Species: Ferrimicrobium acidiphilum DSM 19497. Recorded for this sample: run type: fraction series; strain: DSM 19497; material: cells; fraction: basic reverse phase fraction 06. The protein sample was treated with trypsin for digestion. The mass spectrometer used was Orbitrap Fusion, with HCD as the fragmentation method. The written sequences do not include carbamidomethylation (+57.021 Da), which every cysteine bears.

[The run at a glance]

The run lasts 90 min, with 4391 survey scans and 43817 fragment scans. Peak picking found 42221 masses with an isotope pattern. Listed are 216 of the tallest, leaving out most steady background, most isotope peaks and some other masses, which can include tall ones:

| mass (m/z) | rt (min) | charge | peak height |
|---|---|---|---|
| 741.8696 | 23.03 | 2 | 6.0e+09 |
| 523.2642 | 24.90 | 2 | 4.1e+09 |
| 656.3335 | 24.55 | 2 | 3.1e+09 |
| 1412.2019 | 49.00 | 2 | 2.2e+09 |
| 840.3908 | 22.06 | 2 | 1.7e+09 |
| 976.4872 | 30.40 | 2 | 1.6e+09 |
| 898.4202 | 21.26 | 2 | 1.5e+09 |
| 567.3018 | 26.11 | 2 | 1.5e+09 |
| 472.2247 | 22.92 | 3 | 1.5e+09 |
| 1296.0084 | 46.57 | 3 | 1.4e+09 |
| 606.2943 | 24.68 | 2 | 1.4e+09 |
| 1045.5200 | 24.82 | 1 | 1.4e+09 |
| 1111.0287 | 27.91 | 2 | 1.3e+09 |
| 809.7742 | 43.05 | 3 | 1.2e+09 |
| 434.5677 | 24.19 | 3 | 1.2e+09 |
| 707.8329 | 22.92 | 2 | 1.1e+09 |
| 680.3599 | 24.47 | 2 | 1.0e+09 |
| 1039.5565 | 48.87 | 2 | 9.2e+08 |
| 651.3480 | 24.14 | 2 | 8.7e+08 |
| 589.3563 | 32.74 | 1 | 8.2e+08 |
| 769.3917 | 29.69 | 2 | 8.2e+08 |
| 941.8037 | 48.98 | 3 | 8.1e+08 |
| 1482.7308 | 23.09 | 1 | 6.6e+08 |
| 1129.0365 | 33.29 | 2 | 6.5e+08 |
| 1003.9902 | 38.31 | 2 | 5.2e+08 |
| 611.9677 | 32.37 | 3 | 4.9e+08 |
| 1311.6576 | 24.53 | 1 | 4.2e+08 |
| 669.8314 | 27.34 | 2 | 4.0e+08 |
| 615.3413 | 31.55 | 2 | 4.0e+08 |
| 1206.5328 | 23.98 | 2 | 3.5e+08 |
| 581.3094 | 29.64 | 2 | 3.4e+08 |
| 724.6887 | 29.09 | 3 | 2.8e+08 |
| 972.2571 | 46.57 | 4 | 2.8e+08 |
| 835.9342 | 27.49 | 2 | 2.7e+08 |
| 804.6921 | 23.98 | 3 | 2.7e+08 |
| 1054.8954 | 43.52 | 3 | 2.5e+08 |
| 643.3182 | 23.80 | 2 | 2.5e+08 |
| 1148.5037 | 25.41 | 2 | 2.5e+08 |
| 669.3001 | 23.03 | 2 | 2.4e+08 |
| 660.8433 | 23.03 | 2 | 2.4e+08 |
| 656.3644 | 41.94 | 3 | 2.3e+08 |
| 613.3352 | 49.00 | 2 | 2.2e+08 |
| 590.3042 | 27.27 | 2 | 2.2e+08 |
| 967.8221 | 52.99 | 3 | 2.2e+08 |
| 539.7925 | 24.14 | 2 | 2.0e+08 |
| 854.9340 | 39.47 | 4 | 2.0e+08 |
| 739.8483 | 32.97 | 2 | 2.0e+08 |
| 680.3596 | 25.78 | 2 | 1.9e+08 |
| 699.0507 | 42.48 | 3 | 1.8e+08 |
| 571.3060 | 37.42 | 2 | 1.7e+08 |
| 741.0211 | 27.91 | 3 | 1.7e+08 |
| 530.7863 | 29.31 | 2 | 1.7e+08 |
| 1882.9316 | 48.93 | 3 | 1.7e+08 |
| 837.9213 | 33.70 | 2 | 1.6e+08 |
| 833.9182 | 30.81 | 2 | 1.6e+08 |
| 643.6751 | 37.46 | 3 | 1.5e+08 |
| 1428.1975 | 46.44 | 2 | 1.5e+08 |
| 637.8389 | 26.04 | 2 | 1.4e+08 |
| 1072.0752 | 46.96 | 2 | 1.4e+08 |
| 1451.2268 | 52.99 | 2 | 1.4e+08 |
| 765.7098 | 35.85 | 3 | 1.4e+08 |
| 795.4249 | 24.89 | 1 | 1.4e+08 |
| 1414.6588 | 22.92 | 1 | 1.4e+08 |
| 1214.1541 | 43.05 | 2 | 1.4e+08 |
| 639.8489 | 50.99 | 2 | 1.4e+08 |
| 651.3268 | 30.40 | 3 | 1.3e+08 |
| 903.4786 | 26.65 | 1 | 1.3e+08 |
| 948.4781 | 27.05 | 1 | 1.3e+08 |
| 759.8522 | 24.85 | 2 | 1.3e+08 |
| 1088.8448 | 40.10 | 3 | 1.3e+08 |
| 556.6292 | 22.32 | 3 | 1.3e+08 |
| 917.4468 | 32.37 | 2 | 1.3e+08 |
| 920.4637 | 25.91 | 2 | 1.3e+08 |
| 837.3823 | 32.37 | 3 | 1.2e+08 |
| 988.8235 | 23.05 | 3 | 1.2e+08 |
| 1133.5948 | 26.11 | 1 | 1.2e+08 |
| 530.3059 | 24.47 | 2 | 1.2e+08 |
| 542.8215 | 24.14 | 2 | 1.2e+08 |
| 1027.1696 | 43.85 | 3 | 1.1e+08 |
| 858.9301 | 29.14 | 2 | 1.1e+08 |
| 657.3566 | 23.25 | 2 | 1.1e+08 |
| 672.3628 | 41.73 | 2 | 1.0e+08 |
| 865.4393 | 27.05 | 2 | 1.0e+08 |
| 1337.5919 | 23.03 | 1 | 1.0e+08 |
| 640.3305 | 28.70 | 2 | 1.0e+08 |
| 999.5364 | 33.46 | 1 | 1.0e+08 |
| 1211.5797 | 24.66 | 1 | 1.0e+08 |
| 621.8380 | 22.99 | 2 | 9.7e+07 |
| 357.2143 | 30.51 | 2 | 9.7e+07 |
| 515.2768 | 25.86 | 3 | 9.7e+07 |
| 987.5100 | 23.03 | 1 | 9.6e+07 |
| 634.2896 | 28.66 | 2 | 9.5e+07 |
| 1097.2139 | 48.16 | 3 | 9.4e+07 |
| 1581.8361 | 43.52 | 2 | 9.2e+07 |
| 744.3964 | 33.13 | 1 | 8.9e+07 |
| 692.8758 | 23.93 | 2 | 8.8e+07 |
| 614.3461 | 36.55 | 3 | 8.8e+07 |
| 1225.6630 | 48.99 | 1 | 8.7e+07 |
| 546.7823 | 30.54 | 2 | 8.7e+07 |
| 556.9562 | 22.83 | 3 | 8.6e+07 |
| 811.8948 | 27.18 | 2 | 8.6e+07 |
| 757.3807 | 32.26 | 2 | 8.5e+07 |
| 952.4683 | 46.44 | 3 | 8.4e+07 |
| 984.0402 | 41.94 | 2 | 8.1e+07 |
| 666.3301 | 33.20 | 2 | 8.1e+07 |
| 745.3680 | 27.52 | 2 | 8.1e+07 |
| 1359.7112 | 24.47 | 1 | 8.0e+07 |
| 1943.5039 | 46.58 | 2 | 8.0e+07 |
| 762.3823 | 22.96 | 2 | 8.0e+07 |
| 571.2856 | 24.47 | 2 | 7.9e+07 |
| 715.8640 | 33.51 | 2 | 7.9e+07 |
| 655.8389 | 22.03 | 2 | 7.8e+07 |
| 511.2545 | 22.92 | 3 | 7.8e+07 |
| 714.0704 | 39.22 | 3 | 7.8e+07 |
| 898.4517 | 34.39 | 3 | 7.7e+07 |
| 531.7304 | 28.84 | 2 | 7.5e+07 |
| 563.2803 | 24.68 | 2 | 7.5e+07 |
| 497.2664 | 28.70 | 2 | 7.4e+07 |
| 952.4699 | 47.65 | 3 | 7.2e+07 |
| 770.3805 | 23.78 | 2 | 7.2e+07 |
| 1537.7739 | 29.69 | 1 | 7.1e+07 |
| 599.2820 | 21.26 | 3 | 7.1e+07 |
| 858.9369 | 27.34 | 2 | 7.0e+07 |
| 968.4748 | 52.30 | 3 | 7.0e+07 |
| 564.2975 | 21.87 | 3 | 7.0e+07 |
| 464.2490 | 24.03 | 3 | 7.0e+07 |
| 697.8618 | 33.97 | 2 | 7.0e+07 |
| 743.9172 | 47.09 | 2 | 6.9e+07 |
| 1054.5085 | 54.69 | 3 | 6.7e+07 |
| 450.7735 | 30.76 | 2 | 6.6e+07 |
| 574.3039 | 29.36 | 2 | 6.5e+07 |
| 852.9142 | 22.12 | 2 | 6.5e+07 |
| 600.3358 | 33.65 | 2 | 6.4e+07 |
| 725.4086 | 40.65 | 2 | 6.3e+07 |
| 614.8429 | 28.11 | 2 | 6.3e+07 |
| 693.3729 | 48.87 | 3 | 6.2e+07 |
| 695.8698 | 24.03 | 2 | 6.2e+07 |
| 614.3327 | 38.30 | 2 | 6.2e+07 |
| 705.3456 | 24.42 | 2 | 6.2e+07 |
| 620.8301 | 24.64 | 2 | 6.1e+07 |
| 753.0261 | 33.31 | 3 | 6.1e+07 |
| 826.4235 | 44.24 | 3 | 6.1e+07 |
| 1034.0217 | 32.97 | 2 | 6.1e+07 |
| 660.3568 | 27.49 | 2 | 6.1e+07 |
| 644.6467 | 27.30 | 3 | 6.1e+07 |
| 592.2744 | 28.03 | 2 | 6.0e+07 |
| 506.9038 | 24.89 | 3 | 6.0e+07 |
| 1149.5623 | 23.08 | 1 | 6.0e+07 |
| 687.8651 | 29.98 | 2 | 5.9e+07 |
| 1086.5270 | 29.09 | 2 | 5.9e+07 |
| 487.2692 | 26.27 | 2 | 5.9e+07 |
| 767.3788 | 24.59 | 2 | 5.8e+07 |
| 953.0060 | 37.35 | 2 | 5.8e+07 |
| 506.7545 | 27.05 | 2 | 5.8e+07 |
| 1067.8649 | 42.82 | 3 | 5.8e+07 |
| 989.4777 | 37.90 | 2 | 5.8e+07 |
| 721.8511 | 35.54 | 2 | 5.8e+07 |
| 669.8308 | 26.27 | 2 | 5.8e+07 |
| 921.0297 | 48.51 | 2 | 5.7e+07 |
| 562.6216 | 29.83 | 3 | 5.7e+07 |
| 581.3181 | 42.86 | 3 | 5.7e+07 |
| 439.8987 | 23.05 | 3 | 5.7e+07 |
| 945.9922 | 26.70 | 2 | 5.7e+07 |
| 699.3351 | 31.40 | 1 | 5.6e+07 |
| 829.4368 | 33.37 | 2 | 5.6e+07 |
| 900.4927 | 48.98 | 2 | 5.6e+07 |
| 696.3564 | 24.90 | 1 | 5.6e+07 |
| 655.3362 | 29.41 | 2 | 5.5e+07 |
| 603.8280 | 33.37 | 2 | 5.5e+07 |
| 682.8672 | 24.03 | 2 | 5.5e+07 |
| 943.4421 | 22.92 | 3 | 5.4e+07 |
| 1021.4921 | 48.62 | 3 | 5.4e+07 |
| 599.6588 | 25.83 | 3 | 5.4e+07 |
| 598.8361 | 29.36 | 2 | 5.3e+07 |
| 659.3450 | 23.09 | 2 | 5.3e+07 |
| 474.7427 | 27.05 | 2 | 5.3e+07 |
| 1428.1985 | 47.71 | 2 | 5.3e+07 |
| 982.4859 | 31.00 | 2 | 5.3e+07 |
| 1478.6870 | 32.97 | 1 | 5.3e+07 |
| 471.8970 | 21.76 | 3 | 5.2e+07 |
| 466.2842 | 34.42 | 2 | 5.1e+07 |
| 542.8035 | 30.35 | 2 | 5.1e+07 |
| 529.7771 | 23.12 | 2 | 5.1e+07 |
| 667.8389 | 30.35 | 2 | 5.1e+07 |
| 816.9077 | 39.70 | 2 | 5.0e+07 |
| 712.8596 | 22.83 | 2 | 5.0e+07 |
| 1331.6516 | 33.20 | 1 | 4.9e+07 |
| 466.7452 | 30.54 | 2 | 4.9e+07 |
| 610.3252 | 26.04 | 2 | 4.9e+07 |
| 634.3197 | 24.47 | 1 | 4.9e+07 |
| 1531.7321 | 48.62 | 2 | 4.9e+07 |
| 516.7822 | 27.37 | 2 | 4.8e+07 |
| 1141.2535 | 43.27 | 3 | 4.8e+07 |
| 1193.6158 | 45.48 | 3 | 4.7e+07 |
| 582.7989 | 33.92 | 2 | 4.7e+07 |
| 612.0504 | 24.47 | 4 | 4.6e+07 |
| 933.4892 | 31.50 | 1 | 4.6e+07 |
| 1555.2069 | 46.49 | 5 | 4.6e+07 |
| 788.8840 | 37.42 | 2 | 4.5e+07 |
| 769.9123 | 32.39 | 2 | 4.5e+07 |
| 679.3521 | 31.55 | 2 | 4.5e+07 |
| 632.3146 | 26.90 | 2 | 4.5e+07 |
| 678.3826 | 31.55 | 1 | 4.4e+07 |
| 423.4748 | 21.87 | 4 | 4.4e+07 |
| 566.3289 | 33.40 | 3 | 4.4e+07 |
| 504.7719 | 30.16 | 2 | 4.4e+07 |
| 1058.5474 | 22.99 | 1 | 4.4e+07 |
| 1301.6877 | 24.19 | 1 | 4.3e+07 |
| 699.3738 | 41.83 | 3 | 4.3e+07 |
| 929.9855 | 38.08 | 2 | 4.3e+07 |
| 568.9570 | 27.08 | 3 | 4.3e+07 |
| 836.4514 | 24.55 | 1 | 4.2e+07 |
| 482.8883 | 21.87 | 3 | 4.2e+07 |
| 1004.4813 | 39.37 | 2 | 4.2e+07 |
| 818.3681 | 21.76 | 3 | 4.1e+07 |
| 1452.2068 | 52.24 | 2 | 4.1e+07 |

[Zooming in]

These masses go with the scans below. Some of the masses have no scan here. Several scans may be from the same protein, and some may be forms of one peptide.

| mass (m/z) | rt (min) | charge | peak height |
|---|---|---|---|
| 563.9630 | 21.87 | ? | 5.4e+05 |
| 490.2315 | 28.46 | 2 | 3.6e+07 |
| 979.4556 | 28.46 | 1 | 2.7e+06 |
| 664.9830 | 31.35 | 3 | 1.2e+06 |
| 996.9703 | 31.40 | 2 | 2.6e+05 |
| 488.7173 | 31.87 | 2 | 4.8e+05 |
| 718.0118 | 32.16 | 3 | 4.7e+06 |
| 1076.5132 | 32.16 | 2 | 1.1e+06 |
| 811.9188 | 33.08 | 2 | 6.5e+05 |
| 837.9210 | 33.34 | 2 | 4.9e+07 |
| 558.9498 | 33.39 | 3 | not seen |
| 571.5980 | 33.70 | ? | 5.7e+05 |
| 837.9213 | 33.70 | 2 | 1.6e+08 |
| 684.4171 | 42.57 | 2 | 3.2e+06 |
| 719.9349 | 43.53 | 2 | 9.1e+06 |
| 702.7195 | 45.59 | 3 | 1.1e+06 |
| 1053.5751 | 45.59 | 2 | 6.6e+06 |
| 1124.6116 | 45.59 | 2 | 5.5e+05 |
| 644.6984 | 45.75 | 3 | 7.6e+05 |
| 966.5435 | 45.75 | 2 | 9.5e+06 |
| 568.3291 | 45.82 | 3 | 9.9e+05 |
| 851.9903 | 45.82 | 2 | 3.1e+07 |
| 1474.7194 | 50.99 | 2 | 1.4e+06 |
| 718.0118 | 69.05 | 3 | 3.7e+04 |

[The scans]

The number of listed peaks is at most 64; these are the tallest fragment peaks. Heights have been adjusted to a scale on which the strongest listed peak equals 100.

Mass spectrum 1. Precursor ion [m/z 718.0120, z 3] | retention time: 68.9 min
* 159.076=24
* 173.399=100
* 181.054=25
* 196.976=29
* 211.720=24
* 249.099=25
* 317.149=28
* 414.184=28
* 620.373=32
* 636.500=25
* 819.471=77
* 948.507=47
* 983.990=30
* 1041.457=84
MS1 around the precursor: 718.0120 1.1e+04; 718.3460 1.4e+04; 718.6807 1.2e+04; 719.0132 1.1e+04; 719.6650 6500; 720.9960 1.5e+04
Fragment matches: y5 at 620.373, y7 +AQ at 819.471, y8 +E at 948.507, b10 at 1041.457, a2 at 159.076
Rank 1: DAIDGHTTTEYEAQINFVK (low)

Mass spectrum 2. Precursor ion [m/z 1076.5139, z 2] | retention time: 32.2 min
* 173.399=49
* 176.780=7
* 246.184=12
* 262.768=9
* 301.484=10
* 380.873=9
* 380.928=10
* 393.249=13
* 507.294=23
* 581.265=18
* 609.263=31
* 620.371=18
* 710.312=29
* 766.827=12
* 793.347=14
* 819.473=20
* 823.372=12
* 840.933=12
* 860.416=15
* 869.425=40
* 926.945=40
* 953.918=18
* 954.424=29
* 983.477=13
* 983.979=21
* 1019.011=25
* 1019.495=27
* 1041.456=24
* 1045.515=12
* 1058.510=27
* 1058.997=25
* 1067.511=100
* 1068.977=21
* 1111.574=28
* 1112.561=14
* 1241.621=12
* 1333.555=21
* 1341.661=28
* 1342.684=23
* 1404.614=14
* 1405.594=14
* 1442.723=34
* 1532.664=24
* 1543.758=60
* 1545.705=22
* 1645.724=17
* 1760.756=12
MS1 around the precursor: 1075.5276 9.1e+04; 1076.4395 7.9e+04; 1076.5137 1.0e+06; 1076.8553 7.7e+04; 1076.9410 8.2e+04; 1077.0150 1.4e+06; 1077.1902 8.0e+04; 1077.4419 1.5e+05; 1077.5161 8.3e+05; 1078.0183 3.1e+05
Fragment matches: y2 +VK at 246.184, y3 +F at 393.249, y4 +N at 507.294, y5 +I at 620.371, y7 +AQ at 819.473, y9 +YE at 1111.574, y11 +TE at 1341.661, y12 +T at 1442.723, y13 +T at 1543.758, y15++ +GH at 869.425, y16++ +D at 926.945, y17++ +I at 983.477, y18++ +A at 1019.011, b6 at 609.263, b7 +T at 710.312, b10 +TTE at 1041.456, b12 +YE at 1333.555, b13 +A at 1404.614, b14 +Q at 1532.664, b14++ at 766.827, b15 +I at 1645.724, b15++ at 823.372, b17++ +NF at 953.918, y15-H2O++ at 860.416, b8-H2O at 793.347, a6 at 581.265, prec-H2O++ at 1067.511, b17++ iso1 at 954.424, y17++ iso1 at 983.979
Rank 1: DAIDGHTTTEYEAQINFVK (high)

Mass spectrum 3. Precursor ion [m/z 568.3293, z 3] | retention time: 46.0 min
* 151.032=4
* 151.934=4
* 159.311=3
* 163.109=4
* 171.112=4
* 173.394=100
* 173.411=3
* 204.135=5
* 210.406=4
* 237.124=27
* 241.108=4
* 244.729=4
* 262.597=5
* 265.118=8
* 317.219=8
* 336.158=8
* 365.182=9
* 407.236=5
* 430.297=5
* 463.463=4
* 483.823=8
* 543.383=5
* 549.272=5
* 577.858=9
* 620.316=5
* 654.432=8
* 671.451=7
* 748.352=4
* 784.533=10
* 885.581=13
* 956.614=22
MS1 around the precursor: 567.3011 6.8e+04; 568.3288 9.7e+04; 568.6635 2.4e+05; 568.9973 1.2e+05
Fragment matches: y2 +GK at 204.135, y3 +L at 317.219, y4 +L at 430.297, y5 +L at 543.383, y6 +Q at 671.451, y7 +L at 784.533, y8 +T at 885.581, y9 +A at 956.614, y11++ +PT at 577.858, b2 +TY at 265.118, b3 +A at 336.158, b5 +VN at 549.272, a2 at 237.124, int(AV) at 171.112
Rank 1: TYAVNPTATLQLLLGK (high)

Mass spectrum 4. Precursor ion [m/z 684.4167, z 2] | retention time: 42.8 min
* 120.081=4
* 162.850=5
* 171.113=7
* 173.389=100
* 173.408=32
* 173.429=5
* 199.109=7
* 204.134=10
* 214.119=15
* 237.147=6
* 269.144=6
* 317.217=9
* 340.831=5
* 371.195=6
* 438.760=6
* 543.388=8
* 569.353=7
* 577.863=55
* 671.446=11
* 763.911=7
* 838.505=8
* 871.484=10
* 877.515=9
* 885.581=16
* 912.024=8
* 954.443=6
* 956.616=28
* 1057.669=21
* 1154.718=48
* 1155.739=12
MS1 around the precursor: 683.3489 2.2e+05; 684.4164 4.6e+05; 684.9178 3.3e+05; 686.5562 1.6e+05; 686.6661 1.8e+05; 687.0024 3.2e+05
Compared with scan 3, the neutral mass is about 335.15 Da lighter. The peaks in common include that scan's y2, y3, y5, y6, y8, y9 and y11++. Shifted by that mass: scan 3's b5 to 214.119 (b2 here).
Fragment matches: y2 +GK at 204.134, y3 +L at 317.217, y5 +LL at 543.388, y6 +Q at 671.446, y8 +TL at 885.581, y9 +A at 956.616, y10 +T at 1057.669, y11 +P at 1154.718, y11++ at 577.863, b2 +VN at 214.119, y11-NH3++ at 569.353, int(LG) at 171.113, int(PT) at 199.109, int(PTAT) at 371.195
Rank 1: VNPTATLQLLLGK (high)

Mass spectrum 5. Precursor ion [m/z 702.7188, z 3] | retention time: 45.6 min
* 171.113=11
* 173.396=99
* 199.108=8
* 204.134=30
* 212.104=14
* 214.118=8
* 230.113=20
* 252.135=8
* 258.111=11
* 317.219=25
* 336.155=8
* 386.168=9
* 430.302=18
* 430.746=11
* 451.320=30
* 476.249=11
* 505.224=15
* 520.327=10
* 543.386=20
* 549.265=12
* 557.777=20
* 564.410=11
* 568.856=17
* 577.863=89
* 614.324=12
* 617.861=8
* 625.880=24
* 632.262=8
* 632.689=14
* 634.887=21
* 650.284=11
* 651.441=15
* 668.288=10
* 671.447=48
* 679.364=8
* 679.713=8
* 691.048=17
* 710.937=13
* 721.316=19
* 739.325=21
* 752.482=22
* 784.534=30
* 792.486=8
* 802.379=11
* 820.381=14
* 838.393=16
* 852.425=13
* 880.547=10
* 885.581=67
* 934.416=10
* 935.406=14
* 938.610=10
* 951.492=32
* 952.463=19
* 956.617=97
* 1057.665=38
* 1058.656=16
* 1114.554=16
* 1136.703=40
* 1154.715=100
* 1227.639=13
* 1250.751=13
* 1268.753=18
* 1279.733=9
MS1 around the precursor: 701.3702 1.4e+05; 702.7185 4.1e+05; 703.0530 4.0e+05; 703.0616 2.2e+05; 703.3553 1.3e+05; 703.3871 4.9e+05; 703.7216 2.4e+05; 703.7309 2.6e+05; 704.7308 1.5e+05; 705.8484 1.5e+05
Relative to scan 3, the neutral mass is about 403.17 Da heavier. The peaks in common include scan 3's y3, y4, y5, y6, y7, y8, y9 and y11++. Shifted by that mass: scan 3's b2 to 668.288 (b6 here), b3 to 739.325 (b7 here).
Fragment matches: y2 +GK at 204.134, y3 +L at 317.219, y4 +L at 430.302, y5 +L at 543.386, y6 +Q at 671.447, y7 +L at 784.534, y8 +T at 885.581, y9 +A at 956.617, y10 +T at 1057.665, y11 +P at 1154.715, y11++ at 577.863, y12 +N at 1268.753, y12++ at 634.887, b5 at 505.224, b6 +Y at 668.288, b7 +A at 739.325, b8 +V at 838.393, y9-H2O at 938.610, y10-H2O++ at 520.327, y11-H2O at 1136.703, y11-H2O++ at 568.856, y12-H2O at 1250.751, y12-H2O++ at 625.880, y14-H2O++ at 710.937, b3-H2O at 258.111, b4-H2O at 386.168, b6-H2O at 650.284, b7-H2O at 721.316, b8-H2O at 820.381, b9-H2O at 934.416, b9-NH3 at 935.406, int(AV) at 171.113, int(PT) at 199.108, int(NP) at 212.104, int(VN) at 214.118, int(TQ) at 230.113, int(TYA) at 336.155
Rank 1: SSTQTYAVNPTATLQLLLGK (high)

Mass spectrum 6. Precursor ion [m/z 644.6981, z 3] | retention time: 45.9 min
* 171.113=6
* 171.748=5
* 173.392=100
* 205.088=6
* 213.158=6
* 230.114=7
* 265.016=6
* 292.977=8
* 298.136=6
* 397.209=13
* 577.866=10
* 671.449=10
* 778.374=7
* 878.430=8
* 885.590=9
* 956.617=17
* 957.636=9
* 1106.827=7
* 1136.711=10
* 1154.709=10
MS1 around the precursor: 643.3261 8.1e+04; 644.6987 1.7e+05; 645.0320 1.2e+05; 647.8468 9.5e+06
Relative to scan 5, the neutral mass is about 174.06 Da lighter. The peaks in common include scan 5's y6, y8, y9, y11 and y11++.
Fragment matches: y6 at 671.449, y8 +TL at 885.590, y9 +A at 956.617, y11 +PT at 1154.709, y11++ at 577.866, b2 +TQ at 230.114, b7 at 778.374, y11-H2O at 1136.711
Rank 1: TQTYAVNPTATLQLLLGK (fairly high)

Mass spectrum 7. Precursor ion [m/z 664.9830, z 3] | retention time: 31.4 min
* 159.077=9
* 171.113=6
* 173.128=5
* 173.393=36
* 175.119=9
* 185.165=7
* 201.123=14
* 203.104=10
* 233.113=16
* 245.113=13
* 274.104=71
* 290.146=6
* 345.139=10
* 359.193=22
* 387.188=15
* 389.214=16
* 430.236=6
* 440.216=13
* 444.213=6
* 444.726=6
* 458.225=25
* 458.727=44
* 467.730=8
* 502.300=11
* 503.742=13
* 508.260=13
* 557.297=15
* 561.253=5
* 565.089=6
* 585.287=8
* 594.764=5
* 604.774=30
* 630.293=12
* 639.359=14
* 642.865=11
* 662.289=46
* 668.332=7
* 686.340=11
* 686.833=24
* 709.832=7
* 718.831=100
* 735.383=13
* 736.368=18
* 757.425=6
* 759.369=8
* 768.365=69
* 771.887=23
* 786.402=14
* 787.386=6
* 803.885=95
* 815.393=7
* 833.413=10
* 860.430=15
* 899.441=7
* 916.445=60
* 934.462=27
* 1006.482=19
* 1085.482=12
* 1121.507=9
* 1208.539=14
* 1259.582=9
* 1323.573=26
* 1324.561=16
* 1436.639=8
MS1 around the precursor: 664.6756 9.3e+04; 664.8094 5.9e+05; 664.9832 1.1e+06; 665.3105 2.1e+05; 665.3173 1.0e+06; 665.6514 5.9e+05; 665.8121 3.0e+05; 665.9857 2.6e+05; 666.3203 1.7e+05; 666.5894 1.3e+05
Fragment matches: y1 +R at 175.119, y2 +D at 290.146, y3 +V at 389.214, y4 +I at 502.300, y5 +H at 639.359, y6 +M(ox) at 786.402, y8 +GY at 1006.482, y8++ at 503.742, y9 +D at 1121.507, y9++ at 561.253, y10 +S at 1208.539, y10++ at 604.774, y11 +D at 1323.573, y11++ at 662.289, y12 +I at 1436.639, y12++ at 718.831, y13++ +V at 768.365, y14++ +A at 803.885, y15++ +I at 860.430, b2 +TG at 159.077, b3 +D at 274.104, b4 +I at 387.188, b5 +A at 458.225, b6 +V at 557.297, y12-CH4SO++ at 686.833, y12-H2O++ at 709.832, y13-CH4SO++ at 736.368, y13-H2O++ at 759.369, y14-CH4SO++ at 771.887, b5-H2O at 440.216, a4 at 359.193, int(AV) at 171.113
Rank 1: TGDIAVIDSDGYM(ox)HIVDR (high)

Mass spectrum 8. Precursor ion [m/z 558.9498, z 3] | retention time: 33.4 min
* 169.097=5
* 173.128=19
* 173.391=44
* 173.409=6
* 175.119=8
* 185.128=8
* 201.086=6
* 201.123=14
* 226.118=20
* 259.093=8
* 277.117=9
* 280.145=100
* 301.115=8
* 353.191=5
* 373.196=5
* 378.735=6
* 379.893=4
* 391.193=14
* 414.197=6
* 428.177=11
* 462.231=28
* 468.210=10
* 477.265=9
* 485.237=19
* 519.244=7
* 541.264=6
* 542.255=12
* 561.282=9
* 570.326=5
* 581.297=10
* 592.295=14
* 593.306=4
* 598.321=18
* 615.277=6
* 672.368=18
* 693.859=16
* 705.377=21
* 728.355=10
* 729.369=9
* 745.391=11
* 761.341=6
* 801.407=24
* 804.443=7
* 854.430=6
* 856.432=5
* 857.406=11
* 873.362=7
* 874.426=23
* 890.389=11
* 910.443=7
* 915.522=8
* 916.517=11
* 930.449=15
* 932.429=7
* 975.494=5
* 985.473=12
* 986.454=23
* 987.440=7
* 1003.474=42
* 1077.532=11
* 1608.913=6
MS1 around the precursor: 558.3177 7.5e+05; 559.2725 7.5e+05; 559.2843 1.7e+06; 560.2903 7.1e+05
Fragment matches: y1 +R at 175.119, y3 +SE at 391.193, y4 +A at 462.231, y5++ +P at 280.145, y6 +I at 672.368, y7 +Q(deam) at 801.407, y8 +E at 930.449, y9 +F at 1077.532, b2 +IA at 185.128, b5 +NGE at 485.237, b6 +I at 598.321, b7 +F at 745.391, b8 +E at 874.426, b9 +Q(deam) at 1003.474, y5-NH3 at 542.255, b5-NH3 at 468.210, b6-NH3 at 581.297, b7-NH3 at 728.355, b8-NH3 at 857.406, b9-H2O at 985.473, b9-NH3 at 986.454, a6 at 570.326, int(PA) at 169.097, int(EQ(deam)) at 259.093, int(FE) at 277.117, int(NGE) at 301.115, int(NGEI) at 414.197, int(EIFE) at 519.244
Rank 1: IANGEIFEQ(deam)IPASER (high)

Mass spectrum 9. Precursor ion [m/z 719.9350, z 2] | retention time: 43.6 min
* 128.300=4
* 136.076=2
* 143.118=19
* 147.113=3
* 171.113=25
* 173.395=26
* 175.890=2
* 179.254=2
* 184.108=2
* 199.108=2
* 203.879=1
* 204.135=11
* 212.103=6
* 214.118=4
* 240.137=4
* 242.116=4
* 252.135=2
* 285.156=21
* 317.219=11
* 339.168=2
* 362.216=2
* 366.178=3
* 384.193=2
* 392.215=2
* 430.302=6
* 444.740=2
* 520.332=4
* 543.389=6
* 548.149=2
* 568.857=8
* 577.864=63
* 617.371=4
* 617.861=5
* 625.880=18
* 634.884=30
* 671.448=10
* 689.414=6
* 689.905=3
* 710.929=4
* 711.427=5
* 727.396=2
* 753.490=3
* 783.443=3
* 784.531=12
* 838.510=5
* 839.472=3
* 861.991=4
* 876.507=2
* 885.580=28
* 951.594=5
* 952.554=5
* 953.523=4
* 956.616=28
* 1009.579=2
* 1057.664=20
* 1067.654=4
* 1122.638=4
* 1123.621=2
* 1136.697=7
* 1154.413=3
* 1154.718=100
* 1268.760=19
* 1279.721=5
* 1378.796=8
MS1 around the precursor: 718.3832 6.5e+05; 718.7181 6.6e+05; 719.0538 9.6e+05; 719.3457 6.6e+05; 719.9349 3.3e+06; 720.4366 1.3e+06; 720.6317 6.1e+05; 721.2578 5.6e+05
Relative to scan 4, this peptide measures about 71.04 Da heavier. Shared peaks include that scan's y3, y5, y6, y8, y9, y10, y11 and y11++. Moved by the same mass: that scan's b2 to 285.156 (b3 here).
Fragment matches: y1 +K at 147.113, y2 +G at 204.135, y3 +L at 317.219, y4 +L at 430.302, y5 +L at 543.389, y6 +Q at 671.448, y7 +L at 784.531, y8 +T at 885.580, y9 +A at 956.616, y10 +T at 1057.664, y11 +P at 1154.718, y11++ at 577.864, y12 +N at 1268.760, y12++ at 634.884, b2 +AV at 171.113, b3 +N at 285.156, b10 at 1009.579, y10-H2O++ at 520.332, y11-H2O at 1136.697, y11-H2O++ at 568.857, y12-H2O++ at 625.880, a2 at 143.118, prec-H2O++ at 710.929, prec-NH3++ at 711.427, int(NP-CO) at 184.108, int(PT) at 199.108, int(NP) at 212.103, int(VN) at 214.118
Rank 1: AVNPTATLQLLLGK (high)

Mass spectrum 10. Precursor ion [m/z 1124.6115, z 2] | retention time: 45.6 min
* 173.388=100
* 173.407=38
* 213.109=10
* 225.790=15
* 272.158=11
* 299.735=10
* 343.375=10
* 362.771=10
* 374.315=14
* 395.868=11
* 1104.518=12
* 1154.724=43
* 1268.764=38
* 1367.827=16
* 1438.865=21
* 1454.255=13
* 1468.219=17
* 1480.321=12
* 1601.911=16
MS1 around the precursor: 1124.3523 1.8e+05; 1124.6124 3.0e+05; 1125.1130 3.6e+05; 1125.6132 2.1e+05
Fragment matches: y11 at 1154.724, y12 +N at 1268.764, y13 +V at 1367.827, y14 +A at 1438.865, y15 +Y at 1601.911
Rank 1: AASSTQTYAVNPTATLQLLLGK (low)

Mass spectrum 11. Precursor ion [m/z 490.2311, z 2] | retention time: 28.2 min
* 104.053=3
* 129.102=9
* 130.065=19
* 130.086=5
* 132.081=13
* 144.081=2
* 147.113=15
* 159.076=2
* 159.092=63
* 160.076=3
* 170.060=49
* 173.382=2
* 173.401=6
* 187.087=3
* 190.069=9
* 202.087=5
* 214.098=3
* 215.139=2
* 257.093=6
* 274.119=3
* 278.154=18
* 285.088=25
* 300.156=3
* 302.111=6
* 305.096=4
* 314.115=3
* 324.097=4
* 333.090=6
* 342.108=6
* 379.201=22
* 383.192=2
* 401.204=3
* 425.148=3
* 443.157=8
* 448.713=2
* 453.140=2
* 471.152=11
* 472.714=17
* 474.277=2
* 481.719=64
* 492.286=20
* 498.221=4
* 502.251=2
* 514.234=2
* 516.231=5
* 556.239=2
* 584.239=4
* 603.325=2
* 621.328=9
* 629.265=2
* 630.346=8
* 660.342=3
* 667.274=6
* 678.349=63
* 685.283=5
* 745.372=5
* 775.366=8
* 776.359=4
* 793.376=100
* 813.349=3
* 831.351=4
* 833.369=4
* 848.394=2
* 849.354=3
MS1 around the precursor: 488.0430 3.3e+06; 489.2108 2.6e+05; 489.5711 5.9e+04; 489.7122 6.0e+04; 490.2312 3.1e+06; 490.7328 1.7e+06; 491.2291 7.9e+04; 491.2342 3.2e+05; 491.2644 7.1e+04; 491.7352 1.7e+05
Fragment matches: y1 +K at 147.113, y2 +M at 278.154, y3 +T at 379.201, y4 +L at 492.286, y5 +E at 621.328, y6 +G at 678.349, y7 +N(deam) at 793.376, b2 +WN(deam) at 302.111, y1-H2O at 129.102, y1-NH3 at 130.086, y4-H2O at 474.277, y6-H2O at 660.342, y7-H2O at 775.366, b2-NH3 at 285.088, b3-NH3 at 342.108, b4-NH3 at 471.152, b5-NH3 at 584.239, b6-NH3 at 685.283, a2 at 274.119, prec-NH3++ at 481.719, int(LT) at 215.139, int(GEL) at 300.156, int(GELT) at 401.204, immonium M at 104.053, immonium W at 159.092
Rank 1: WN(deam)GELTMK (high)

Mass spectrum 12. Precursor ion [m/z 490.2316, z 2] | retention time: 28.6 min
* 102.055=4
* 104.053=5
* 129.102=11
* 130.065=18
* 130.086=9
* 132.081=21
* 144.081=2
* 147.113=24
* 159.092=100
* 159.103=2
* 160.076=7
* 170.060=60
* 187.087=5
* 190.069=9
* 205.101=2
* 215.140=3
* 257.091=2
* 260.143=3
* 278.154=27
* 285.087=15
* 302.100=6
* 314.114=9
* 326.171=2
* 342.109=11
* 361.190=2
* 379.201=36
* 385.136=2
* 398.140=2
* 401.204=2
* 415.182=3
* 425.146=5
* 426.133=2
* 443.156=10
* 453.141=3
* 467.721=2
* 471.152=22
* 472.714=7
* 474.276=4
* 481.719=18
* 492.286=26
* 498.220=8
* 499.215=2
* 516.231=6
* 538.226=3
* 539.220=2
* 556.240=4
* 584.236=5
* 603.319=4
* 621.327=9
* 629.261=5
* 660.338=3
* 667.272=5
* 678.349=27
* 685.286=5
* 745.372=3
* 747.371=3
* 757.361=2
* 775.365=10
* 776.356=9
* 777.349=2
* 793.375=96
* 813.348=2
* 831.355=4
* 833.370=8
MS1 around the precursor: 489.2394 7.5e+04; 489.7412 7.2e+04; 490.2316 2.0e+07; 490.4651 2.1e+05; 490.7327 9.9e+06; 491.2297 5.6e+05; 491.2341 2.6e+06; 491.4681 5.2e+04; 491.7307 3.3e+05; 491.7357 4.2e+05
Same precursor as scan 11 and at about the same time. Recurring here: that scan's y1, y2, y3, y4, y5, y6 and y7.
Fragment matches: y1 +K at 147.113, y2 +M at 278.154, y3 +T at 379.201, y4 +L at 492.286, y5 +E at 621.327, y6 +G at 678.349, y7 +N(deam) at 793.375, y1-H2O at 129.102, y1-NH3 at 130.086, y2-H2O at 260.143, y3-H2O at 361.190, y4-H2O at 474.276, y5-H2O at 603.319, y6-H2O at 660.338, y7-H2O at 775.365, y7-NH3 at 776.356, b2-NH3 at 285.087, b3-NH3 at 342.109, b4-NH3 at 471.152, b5-NH3 at 584.236, b6-NH3 at 685.286, prec-NH3++ at 481.719, int(LT) at 215.140, int(N(deam)GE) at 302.100, int(GELT) at 401.204, int(N(deam)GEL) at 415.182, immonium E at 102.055, immonium M at 104.053, immonium W at 159.092
Rank 1: WN(deam)GELTMK (high)

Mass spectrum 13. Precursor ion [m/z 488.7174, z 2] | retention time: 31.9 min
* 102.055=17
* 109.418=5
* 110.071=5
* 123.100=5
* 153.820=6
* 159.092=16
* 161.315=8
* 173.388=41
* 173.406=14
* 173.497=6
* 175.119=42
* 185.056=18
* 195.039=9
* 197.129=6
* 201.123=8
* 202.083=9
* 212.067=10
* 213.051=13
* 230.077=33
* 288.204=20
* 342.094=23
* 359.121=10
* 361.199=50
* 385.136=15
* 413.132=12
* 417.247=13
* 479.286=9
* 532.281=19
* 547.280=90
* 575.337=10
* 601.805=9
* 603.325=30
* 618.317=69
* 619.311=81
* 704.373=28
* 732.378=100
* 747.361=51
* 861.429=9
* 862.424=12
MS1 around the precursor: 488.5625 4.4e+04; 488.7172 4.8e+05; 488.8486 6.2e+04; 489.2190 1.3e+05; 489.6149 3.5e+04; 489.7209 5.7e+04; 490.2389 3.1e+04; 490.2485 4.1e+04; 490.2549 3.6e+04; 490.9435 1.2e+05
Fragment matches: y1 +R at 175.119, y2 +W at 361.199, y3 +W at 547.280, y4 +A at 618.317, y5 +E at 747.361, b2 +DN at 230.077, b3 +E at 359.121, b2-H2O at 212.067, b2-NH3 at 213.051, b3-NH3 at 342.094, b4-NH3 at 413.132, a2 at 202.083, immonium E at 102.055, immonium W at 159.092
Rank 1: DNEAWWR (high)

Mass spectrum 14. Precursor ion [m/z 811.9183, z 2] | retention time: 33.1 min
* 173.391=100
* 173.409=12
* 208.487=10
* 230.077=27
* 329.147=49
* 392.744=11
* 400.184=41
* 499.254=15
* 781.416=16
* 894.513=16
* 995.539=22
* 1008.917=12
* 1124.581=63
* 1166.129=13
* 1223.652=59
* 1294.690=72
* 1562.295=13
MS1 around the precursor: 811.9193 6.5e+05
Fragment matches: y6 at 781.416, y8 +TI at 995.539, y9 +E at 1124.581, y10 +V at 1223.652, y11 +A at 1294.690, b2 +ND at 230.077, b3 +V at 329.147, b4 +A at 400.184, b5 +V at 499.254
Rank 1: NDVAVETITLQYEK (fairly high)

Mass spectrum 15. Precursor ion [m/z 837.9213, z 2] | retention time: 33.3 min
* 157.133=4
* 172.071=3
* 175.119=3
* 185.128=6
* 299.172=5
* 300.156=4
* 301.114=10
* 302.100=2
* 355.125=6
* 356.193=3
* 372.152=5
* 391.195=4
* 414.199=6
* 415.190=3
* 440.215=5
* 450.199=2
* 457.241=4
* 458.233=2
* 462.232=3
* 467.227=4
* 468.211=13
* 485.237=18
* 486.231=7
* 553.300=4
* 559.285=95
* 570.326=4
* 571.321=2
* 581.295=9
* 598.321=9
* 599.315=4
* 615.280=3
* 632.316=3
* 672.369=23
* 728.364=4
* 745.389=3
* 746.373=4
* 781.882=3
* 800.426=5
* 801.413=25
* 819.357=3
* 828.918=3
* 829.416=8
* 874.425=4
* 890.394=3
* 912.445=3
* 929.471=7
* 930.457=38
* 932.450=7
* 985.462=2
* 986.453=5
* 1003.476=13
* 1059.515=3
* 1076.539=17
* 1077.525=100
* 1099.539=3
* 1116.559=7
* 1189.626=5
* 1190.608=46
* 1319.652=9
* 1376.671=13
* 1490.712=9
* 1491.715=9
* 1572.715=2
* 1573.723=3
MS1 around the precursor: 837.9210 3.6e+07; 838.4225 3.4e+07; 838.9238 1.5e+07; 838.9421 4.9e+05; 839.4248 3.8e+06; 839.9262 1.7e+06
Same neutral mass as scan 8, in a different charge state and at about the same time. Shared peaks include that scan's b9, y1, y3, y4, y6, y7, y8 and y9.
Fragment matches: y1 +R at 175.119, y3 +SE at 391.195, y4 +A at 462.232, y5 +P at 559.285, y6 +I at 672.369, y7 +Q(deam) at 801.413, y8 +E at 930.457, y9 +F at 1077.525, y10 +I at 1190.608, y11 +E at 1319.652, y12 +G at 1376.671, y13 +N at 1490.712, b2 +IA at 185.128, b3 +N at 299.172, b4 +G at 356.193, b5 +E at 485.237, b6 +I at 598.321, b7 +F at 745.389, b8 +E at 874.425, b9 +Q(deam) at 1003.476, b10 +I at 1116.559, y8-H2O at 912.445, y9-H2O at 1059.515, b5-H2O at 467.227, b5-NH3 at 468.211, b6-NH3 at 581.295, b7-NH3 at 728.364, b9-H2O at 985.462, b9-NH3 at 986.453, b10-NH3 at 1099.539, a2 at 157.133, a5 at 457.241, a6 at 570.326, prec-H2O++ at 828.918, prec-NH3++ at 829.416, int(NG) at 172.071, int(GEI) at 300.156, int(NGE) at 301.114, int(ANGE) at 372.152, int(NGEI) at 414.199, y13 iso1 at 1491.715
Rank 1: IANGEIFEQ(deam)IPASER (high)

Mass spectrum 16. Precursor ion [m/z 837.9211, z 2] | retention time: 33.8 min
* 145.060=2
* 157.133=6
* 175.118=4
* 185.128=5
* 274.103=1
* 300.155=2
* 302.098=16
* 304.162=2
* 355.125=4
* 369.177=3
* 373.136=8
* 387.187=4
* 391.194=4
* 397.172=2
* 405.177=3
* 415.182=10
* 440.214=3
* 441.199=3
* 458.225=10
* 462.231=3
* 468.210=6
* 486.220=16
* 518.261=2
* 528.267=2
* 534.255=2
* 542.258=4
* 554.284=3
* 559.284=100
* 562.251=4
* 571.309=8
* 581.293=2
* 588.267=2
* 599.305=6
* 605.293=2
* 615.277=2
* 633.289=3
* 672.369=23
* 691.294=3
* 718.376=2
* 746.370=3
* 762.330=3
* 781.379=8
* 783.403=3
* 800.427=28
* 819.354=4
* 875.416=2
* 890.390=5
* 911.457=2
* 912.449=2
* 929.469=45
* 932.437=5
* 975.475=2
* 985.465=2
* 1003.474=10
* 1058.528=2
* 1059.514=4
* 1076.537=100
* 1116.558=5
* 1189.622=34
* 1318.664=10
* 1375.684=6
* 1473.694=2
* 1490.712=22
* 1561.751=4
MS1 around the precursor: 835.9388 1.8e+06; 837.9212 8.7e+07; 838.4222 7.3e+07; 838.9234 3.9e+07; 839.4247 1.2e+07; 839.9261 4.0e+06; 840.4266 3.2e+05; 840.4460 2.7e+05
The same neutral mass as scan 8, at another charge and at about the same time. A modification may sit on another residue here, which would move the fragments between the two sites. Recurring here: that scan's b2, b9, y1, y3, y4 and y6.
Fragment matches: y1 +R at 175.118, y2 +E at 304.162, y3 +S at 391.194, y4 +A at 462.231, y5 +P at 559.284, y6 +I at 672.369, y7 +Q at 800.427, y8 +E at 929.469, y9 +F at 1076.537, y10 +I at 1189.622, y11 +E at 1318.664, y12 +G at 1375.684, y13 +N(deam) at 1490.712, y14 +A at 1561.751, y14++ at 781.379, b2 +IA at 185.128, b3 +N(deam) at 300.155, b5 +GE at 486.220, b6 +I at 599.305, b7 +F at 746.370, b8 +E at 875.416, b9 +Q at 1003.474, b10 +I at 1116.558, y5-NH3 at 542.258, y7-NH3 at 783.403, y8-H2O at 911.457, y8-NH3 at 912.449, y9-H2O at 1058.528, y9-NH3 at 1059.514, y13-NH3 at 1473.694, b5-H2O at 468.210, b6-H2O at 581.293, b9-H2O at 985.465, a2 at 157.133, a5 at 458.225, a6 at 571.309, a7 at 718.376, a9 at 975.475, int(N(deam)GE) at 302.098, int(AN(deam)GE) at 373.136, int(FEQ) at 405.177, int(N(deam)GEI) at 415.182, int(IFEQ) at 518.261
Rank 1: IAN(deam)GEIFEQIPASER (high)

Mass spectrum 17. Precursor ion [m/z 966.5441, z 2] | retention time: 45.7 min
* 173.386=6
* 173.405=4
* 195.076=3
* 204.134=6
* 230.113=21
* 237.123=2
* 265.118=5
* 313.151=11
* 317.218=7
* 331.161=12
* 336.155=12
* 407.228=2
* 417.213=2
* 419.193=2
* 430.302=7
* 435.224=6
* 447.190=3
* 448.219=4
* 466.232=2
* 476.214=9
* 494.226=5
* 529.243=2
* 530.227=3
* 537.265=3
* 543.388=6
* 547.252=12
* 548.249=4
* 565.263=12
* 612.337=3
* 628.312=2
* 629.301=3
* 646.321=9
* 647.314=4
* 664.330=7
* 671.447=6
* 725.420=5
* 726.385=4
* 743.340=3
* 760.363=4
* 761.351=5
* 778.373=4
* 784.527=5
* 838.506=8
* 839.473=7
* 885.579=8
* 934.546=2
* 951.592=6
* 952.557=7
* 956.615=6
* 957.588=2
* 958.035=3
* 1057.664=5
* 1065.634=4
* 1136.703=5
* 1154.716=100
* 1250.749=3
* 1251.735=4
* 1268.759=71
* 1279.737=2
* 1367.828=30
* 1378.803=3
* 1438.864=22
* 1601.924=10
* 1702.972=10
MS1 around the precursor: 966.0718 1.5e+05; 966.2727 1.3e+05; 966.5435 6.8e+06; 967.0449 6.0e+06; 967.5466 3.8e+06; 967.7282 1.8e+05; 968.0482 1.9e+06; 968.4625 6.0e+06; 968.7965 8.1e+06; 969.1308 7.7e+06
Same neutral mass as scan 6, at another charge and at about the same time. Shared peaks include scan 6's b2, b7, y6, y8, y9 and y11.
Fragment matches: y2 +GK at 204.134, y3 +L at 317.218, y4 +L at 430.302, y5 +L at 543.388, y6 +Q at 671.447, y7 +L at 784.527, y8 +T at 885.579, y9 +A at 956.615, y10 +T at 1057.664, y11 +P at 1154.716, y12 +N at 1268.759, y13 +V at 1367.828, y14 +A at 1438.864, y15 +Y at 1601.924, y16 +T at 1702.972, b2 +TQ at 230.113, b3 +T at 331.161, b4 +Y at 494.226, b5 +A at 565.263, b6 +V at 664.330, b7 +N at 778.373, y11-H2O at 1136.703, y12-H2O at 1250.749, y12-NH3 at 1251.735, b3-H2O at 313.151, b4-H2O at 476.214, b5-H2O at 547.252, b6-H2O at 646.321, b7-H2O at 760.363, b7-NH3 at 761.351, a4 at 466.232, a5 at 537.265, prec-NH3++ at 958.035, int(TY-CO) at 237.123, int(TY) at 265.118, int(TYA) at 336.155, int(TYAV) at 435.224, int(YAVN) at 448.219, int(PTATLQ) at 612.337
Rank 1: TQTYAVNPTATLQLLLGK (high)

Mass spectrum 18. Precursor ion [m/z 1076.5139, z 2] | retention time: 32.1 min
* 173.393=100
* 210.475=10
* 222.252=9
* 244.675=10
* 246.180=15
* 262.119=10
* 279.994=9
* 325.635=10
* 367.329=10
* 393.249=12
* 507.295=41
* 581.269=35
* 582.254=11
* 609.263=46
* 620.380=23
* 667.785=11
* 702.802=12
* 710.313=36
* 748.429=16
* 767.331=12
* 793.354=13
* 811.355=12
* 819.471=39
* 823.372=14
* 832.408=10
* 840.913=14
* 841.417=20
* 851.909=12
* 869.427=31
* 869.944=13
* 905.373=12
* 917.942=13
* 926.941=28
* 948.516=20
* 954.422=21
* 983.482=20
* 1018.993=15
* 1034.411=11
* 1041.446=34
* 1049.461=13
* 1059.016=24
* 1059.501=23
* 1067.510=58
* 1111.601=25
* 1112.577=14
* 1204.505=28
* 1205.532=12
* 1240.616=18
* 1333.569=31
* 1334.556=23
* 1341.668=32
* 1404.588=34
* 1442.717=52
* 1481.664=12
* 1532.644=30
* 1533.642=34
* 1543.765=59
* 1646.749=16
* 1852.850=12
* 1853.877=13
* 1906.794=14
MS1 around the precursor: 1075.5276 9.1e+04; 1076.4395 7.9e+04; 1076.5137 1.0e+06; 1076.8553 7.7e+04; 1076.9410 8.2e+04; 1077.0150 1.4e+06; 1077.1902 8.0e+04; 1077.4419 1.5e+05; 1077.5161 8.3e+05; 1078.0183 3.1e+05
Same precursor as scan 2 and at about the same time. Recurring here: scan 2's y7, y11, y12, y13, y15++, y16++, y17++ and y18++.
Fragment matches: y2 +VK at 246.180, y3 +F at 393.249, y4 +N at 507.295, y5 +I at 620.380, y6 +Q at 748.429, y7 +A at 819.471, y8 +E at 948.516, y10 +EY at 1240.616, y11 +T at 1341.668, y12 +T at 1442.717, y13 +T at 1543.765, y14++ +H at 840.913, y15++ +G at 869.427, y16 +D at 1852.850, y16++ at 926.941, y17++ +I at 983.482, y18++ +A at 1018.993, b6 at 609.263, b7 +T at 710.313, b8 +T at 811.355, b10 +TE at 1041.446, b11 +Y at 1204.505, b12 +E at 1333.569, b13 +A at 1404.588, b13++ at 702.802, b14 +Q at 1532.644, b15++ +I at 823.372, y14-NH3++ at 832.408, y16-H2O++ at 917.942, b8-H2O at 793.354, a6 at 581.269, prec-H2O++ at 1067.510, int(NF) at 262.119, y14++ iso1 at 841.417, b14 iso1 at 1533.642
Rank 1: DAIDGHTTTEYEAQINFVK (high)

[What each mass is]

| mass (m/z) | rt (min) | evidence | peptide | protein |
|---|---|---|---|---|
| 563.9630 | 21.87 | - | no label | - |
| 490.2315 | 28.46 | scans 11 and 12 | WN(deam)GELTMK | T4-like virus tail tube protein gp19 (A0A0D8FVS7) |
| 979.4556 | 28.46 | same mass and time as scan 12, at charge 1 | WN(deam)GELTMK | T4-like virus tail tube protein gp19 (A0A0D8FVS7) |
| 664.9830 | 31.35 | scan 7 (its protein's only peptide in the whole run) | TGDIAVIDSDGYM(ox)HIVDR | lcfB1 (rests on one peptide) |
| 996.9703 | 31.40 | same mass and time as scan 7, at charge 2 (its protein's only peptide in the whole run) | TGDIAVIDSDGYM(ox)HIVDR | lcfB1 (rests on one peptide) |
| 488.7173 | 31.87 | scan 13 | DNEAWWR | rffG1 |
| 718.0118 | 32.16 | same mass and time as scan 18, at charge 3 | DAIDGHTTTEYEAQINFVK | Lipoprotein LprG (A0A0D8FUR9) |
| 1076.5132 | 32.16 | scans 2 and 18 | DAIDGHTTTEYEAQINFVK | Lipoprotein LprG (A0A0D8FUR9) |
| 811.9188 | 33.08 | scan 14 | NDVAVETITLQYEK | T4-like virus tail tube protein gp19 (A0A0D8FVS7) |
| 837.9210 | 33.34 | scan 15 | IANGEIFEQ(deam)IPASER | Lipoprotein LprG (A0A0D8FUR9) |
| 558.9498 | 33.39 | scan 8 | IANGEIFEQ(deam)IPASER | Lipoprotein LprG (A0A0D8FUR9) |
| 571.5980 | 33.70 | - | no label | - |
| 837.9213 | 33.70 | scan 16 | IAN(deam)GEIFEQIPASER | Lipoprotein LprG (A0A0D8FUR9) |
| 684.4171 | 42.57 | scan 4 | VNPTATLQLLLGK | Lipoprotein LprG (A0A0D8FUR9) |
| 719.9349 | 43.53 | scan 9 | AVNPTATLQLLLGK | Lipoprotein LprG (A0A0D8FUR9) |
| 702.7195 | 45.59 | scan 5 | SSTQTYAVNPTATLQLLLGK | Lipoprotein LprG (A0A0D8FUR9) |
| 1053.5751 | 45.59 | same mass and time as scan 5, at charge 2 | SSTQTYAVNPTATLQLLLGK | Lipoprotein LprG (A0A0D8FUR9) |
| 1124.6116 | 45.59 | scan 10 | AASSTQTYAVNPTATLQLLLGK (uncertain) | Lipoprotein LprG (A0A0D8FUR9), if the peptide is right |
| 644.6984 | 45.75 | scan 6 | TQTYAVNPTATLQLLLGK | Lipoprotein LprG (A0A0D8FUR9) |
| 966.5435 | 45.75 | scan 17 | TQTYAVNPTATLQLLLGK | Lipoprotein LprG (A0A0D8FUR9) |
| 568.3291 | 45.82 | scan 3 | TYAVNPTATLQLLLGK | Lipoprotein LprG (A0A0D8FUR9) |
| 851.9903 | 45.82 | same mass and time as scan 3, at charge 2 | TYAVNPTATLQLLLGK | Lipoprotein LprG (A0A0D8FUR9) |
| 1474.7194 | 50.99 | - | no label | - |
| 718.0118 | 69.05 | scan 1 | DAIDGHTTTEYEAQINFVK (uncertain) | Lipoprotein LprG (A0A0D8FUR9), if the peptide is right |

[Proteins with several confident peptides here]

- Scans 2, 3, 4, 5, 6, 8, 9, 15, 16, 17 and 18: 7 peptides of Lipoprotein LprG (FEAC_11590, A0A0D8FUR9). These scans cover residues 113-127, 152-171 and 182-200 of its 305 residues. Scans 1 and 10 may belong here too.
- Scans 11, 12 and 14: 2 peptides of T4-like virus tail tube protein gp19 (FEAC_09130, A0A0D8FVS7). These scans cover residues 64-71 and 142-155 of its 160 residues.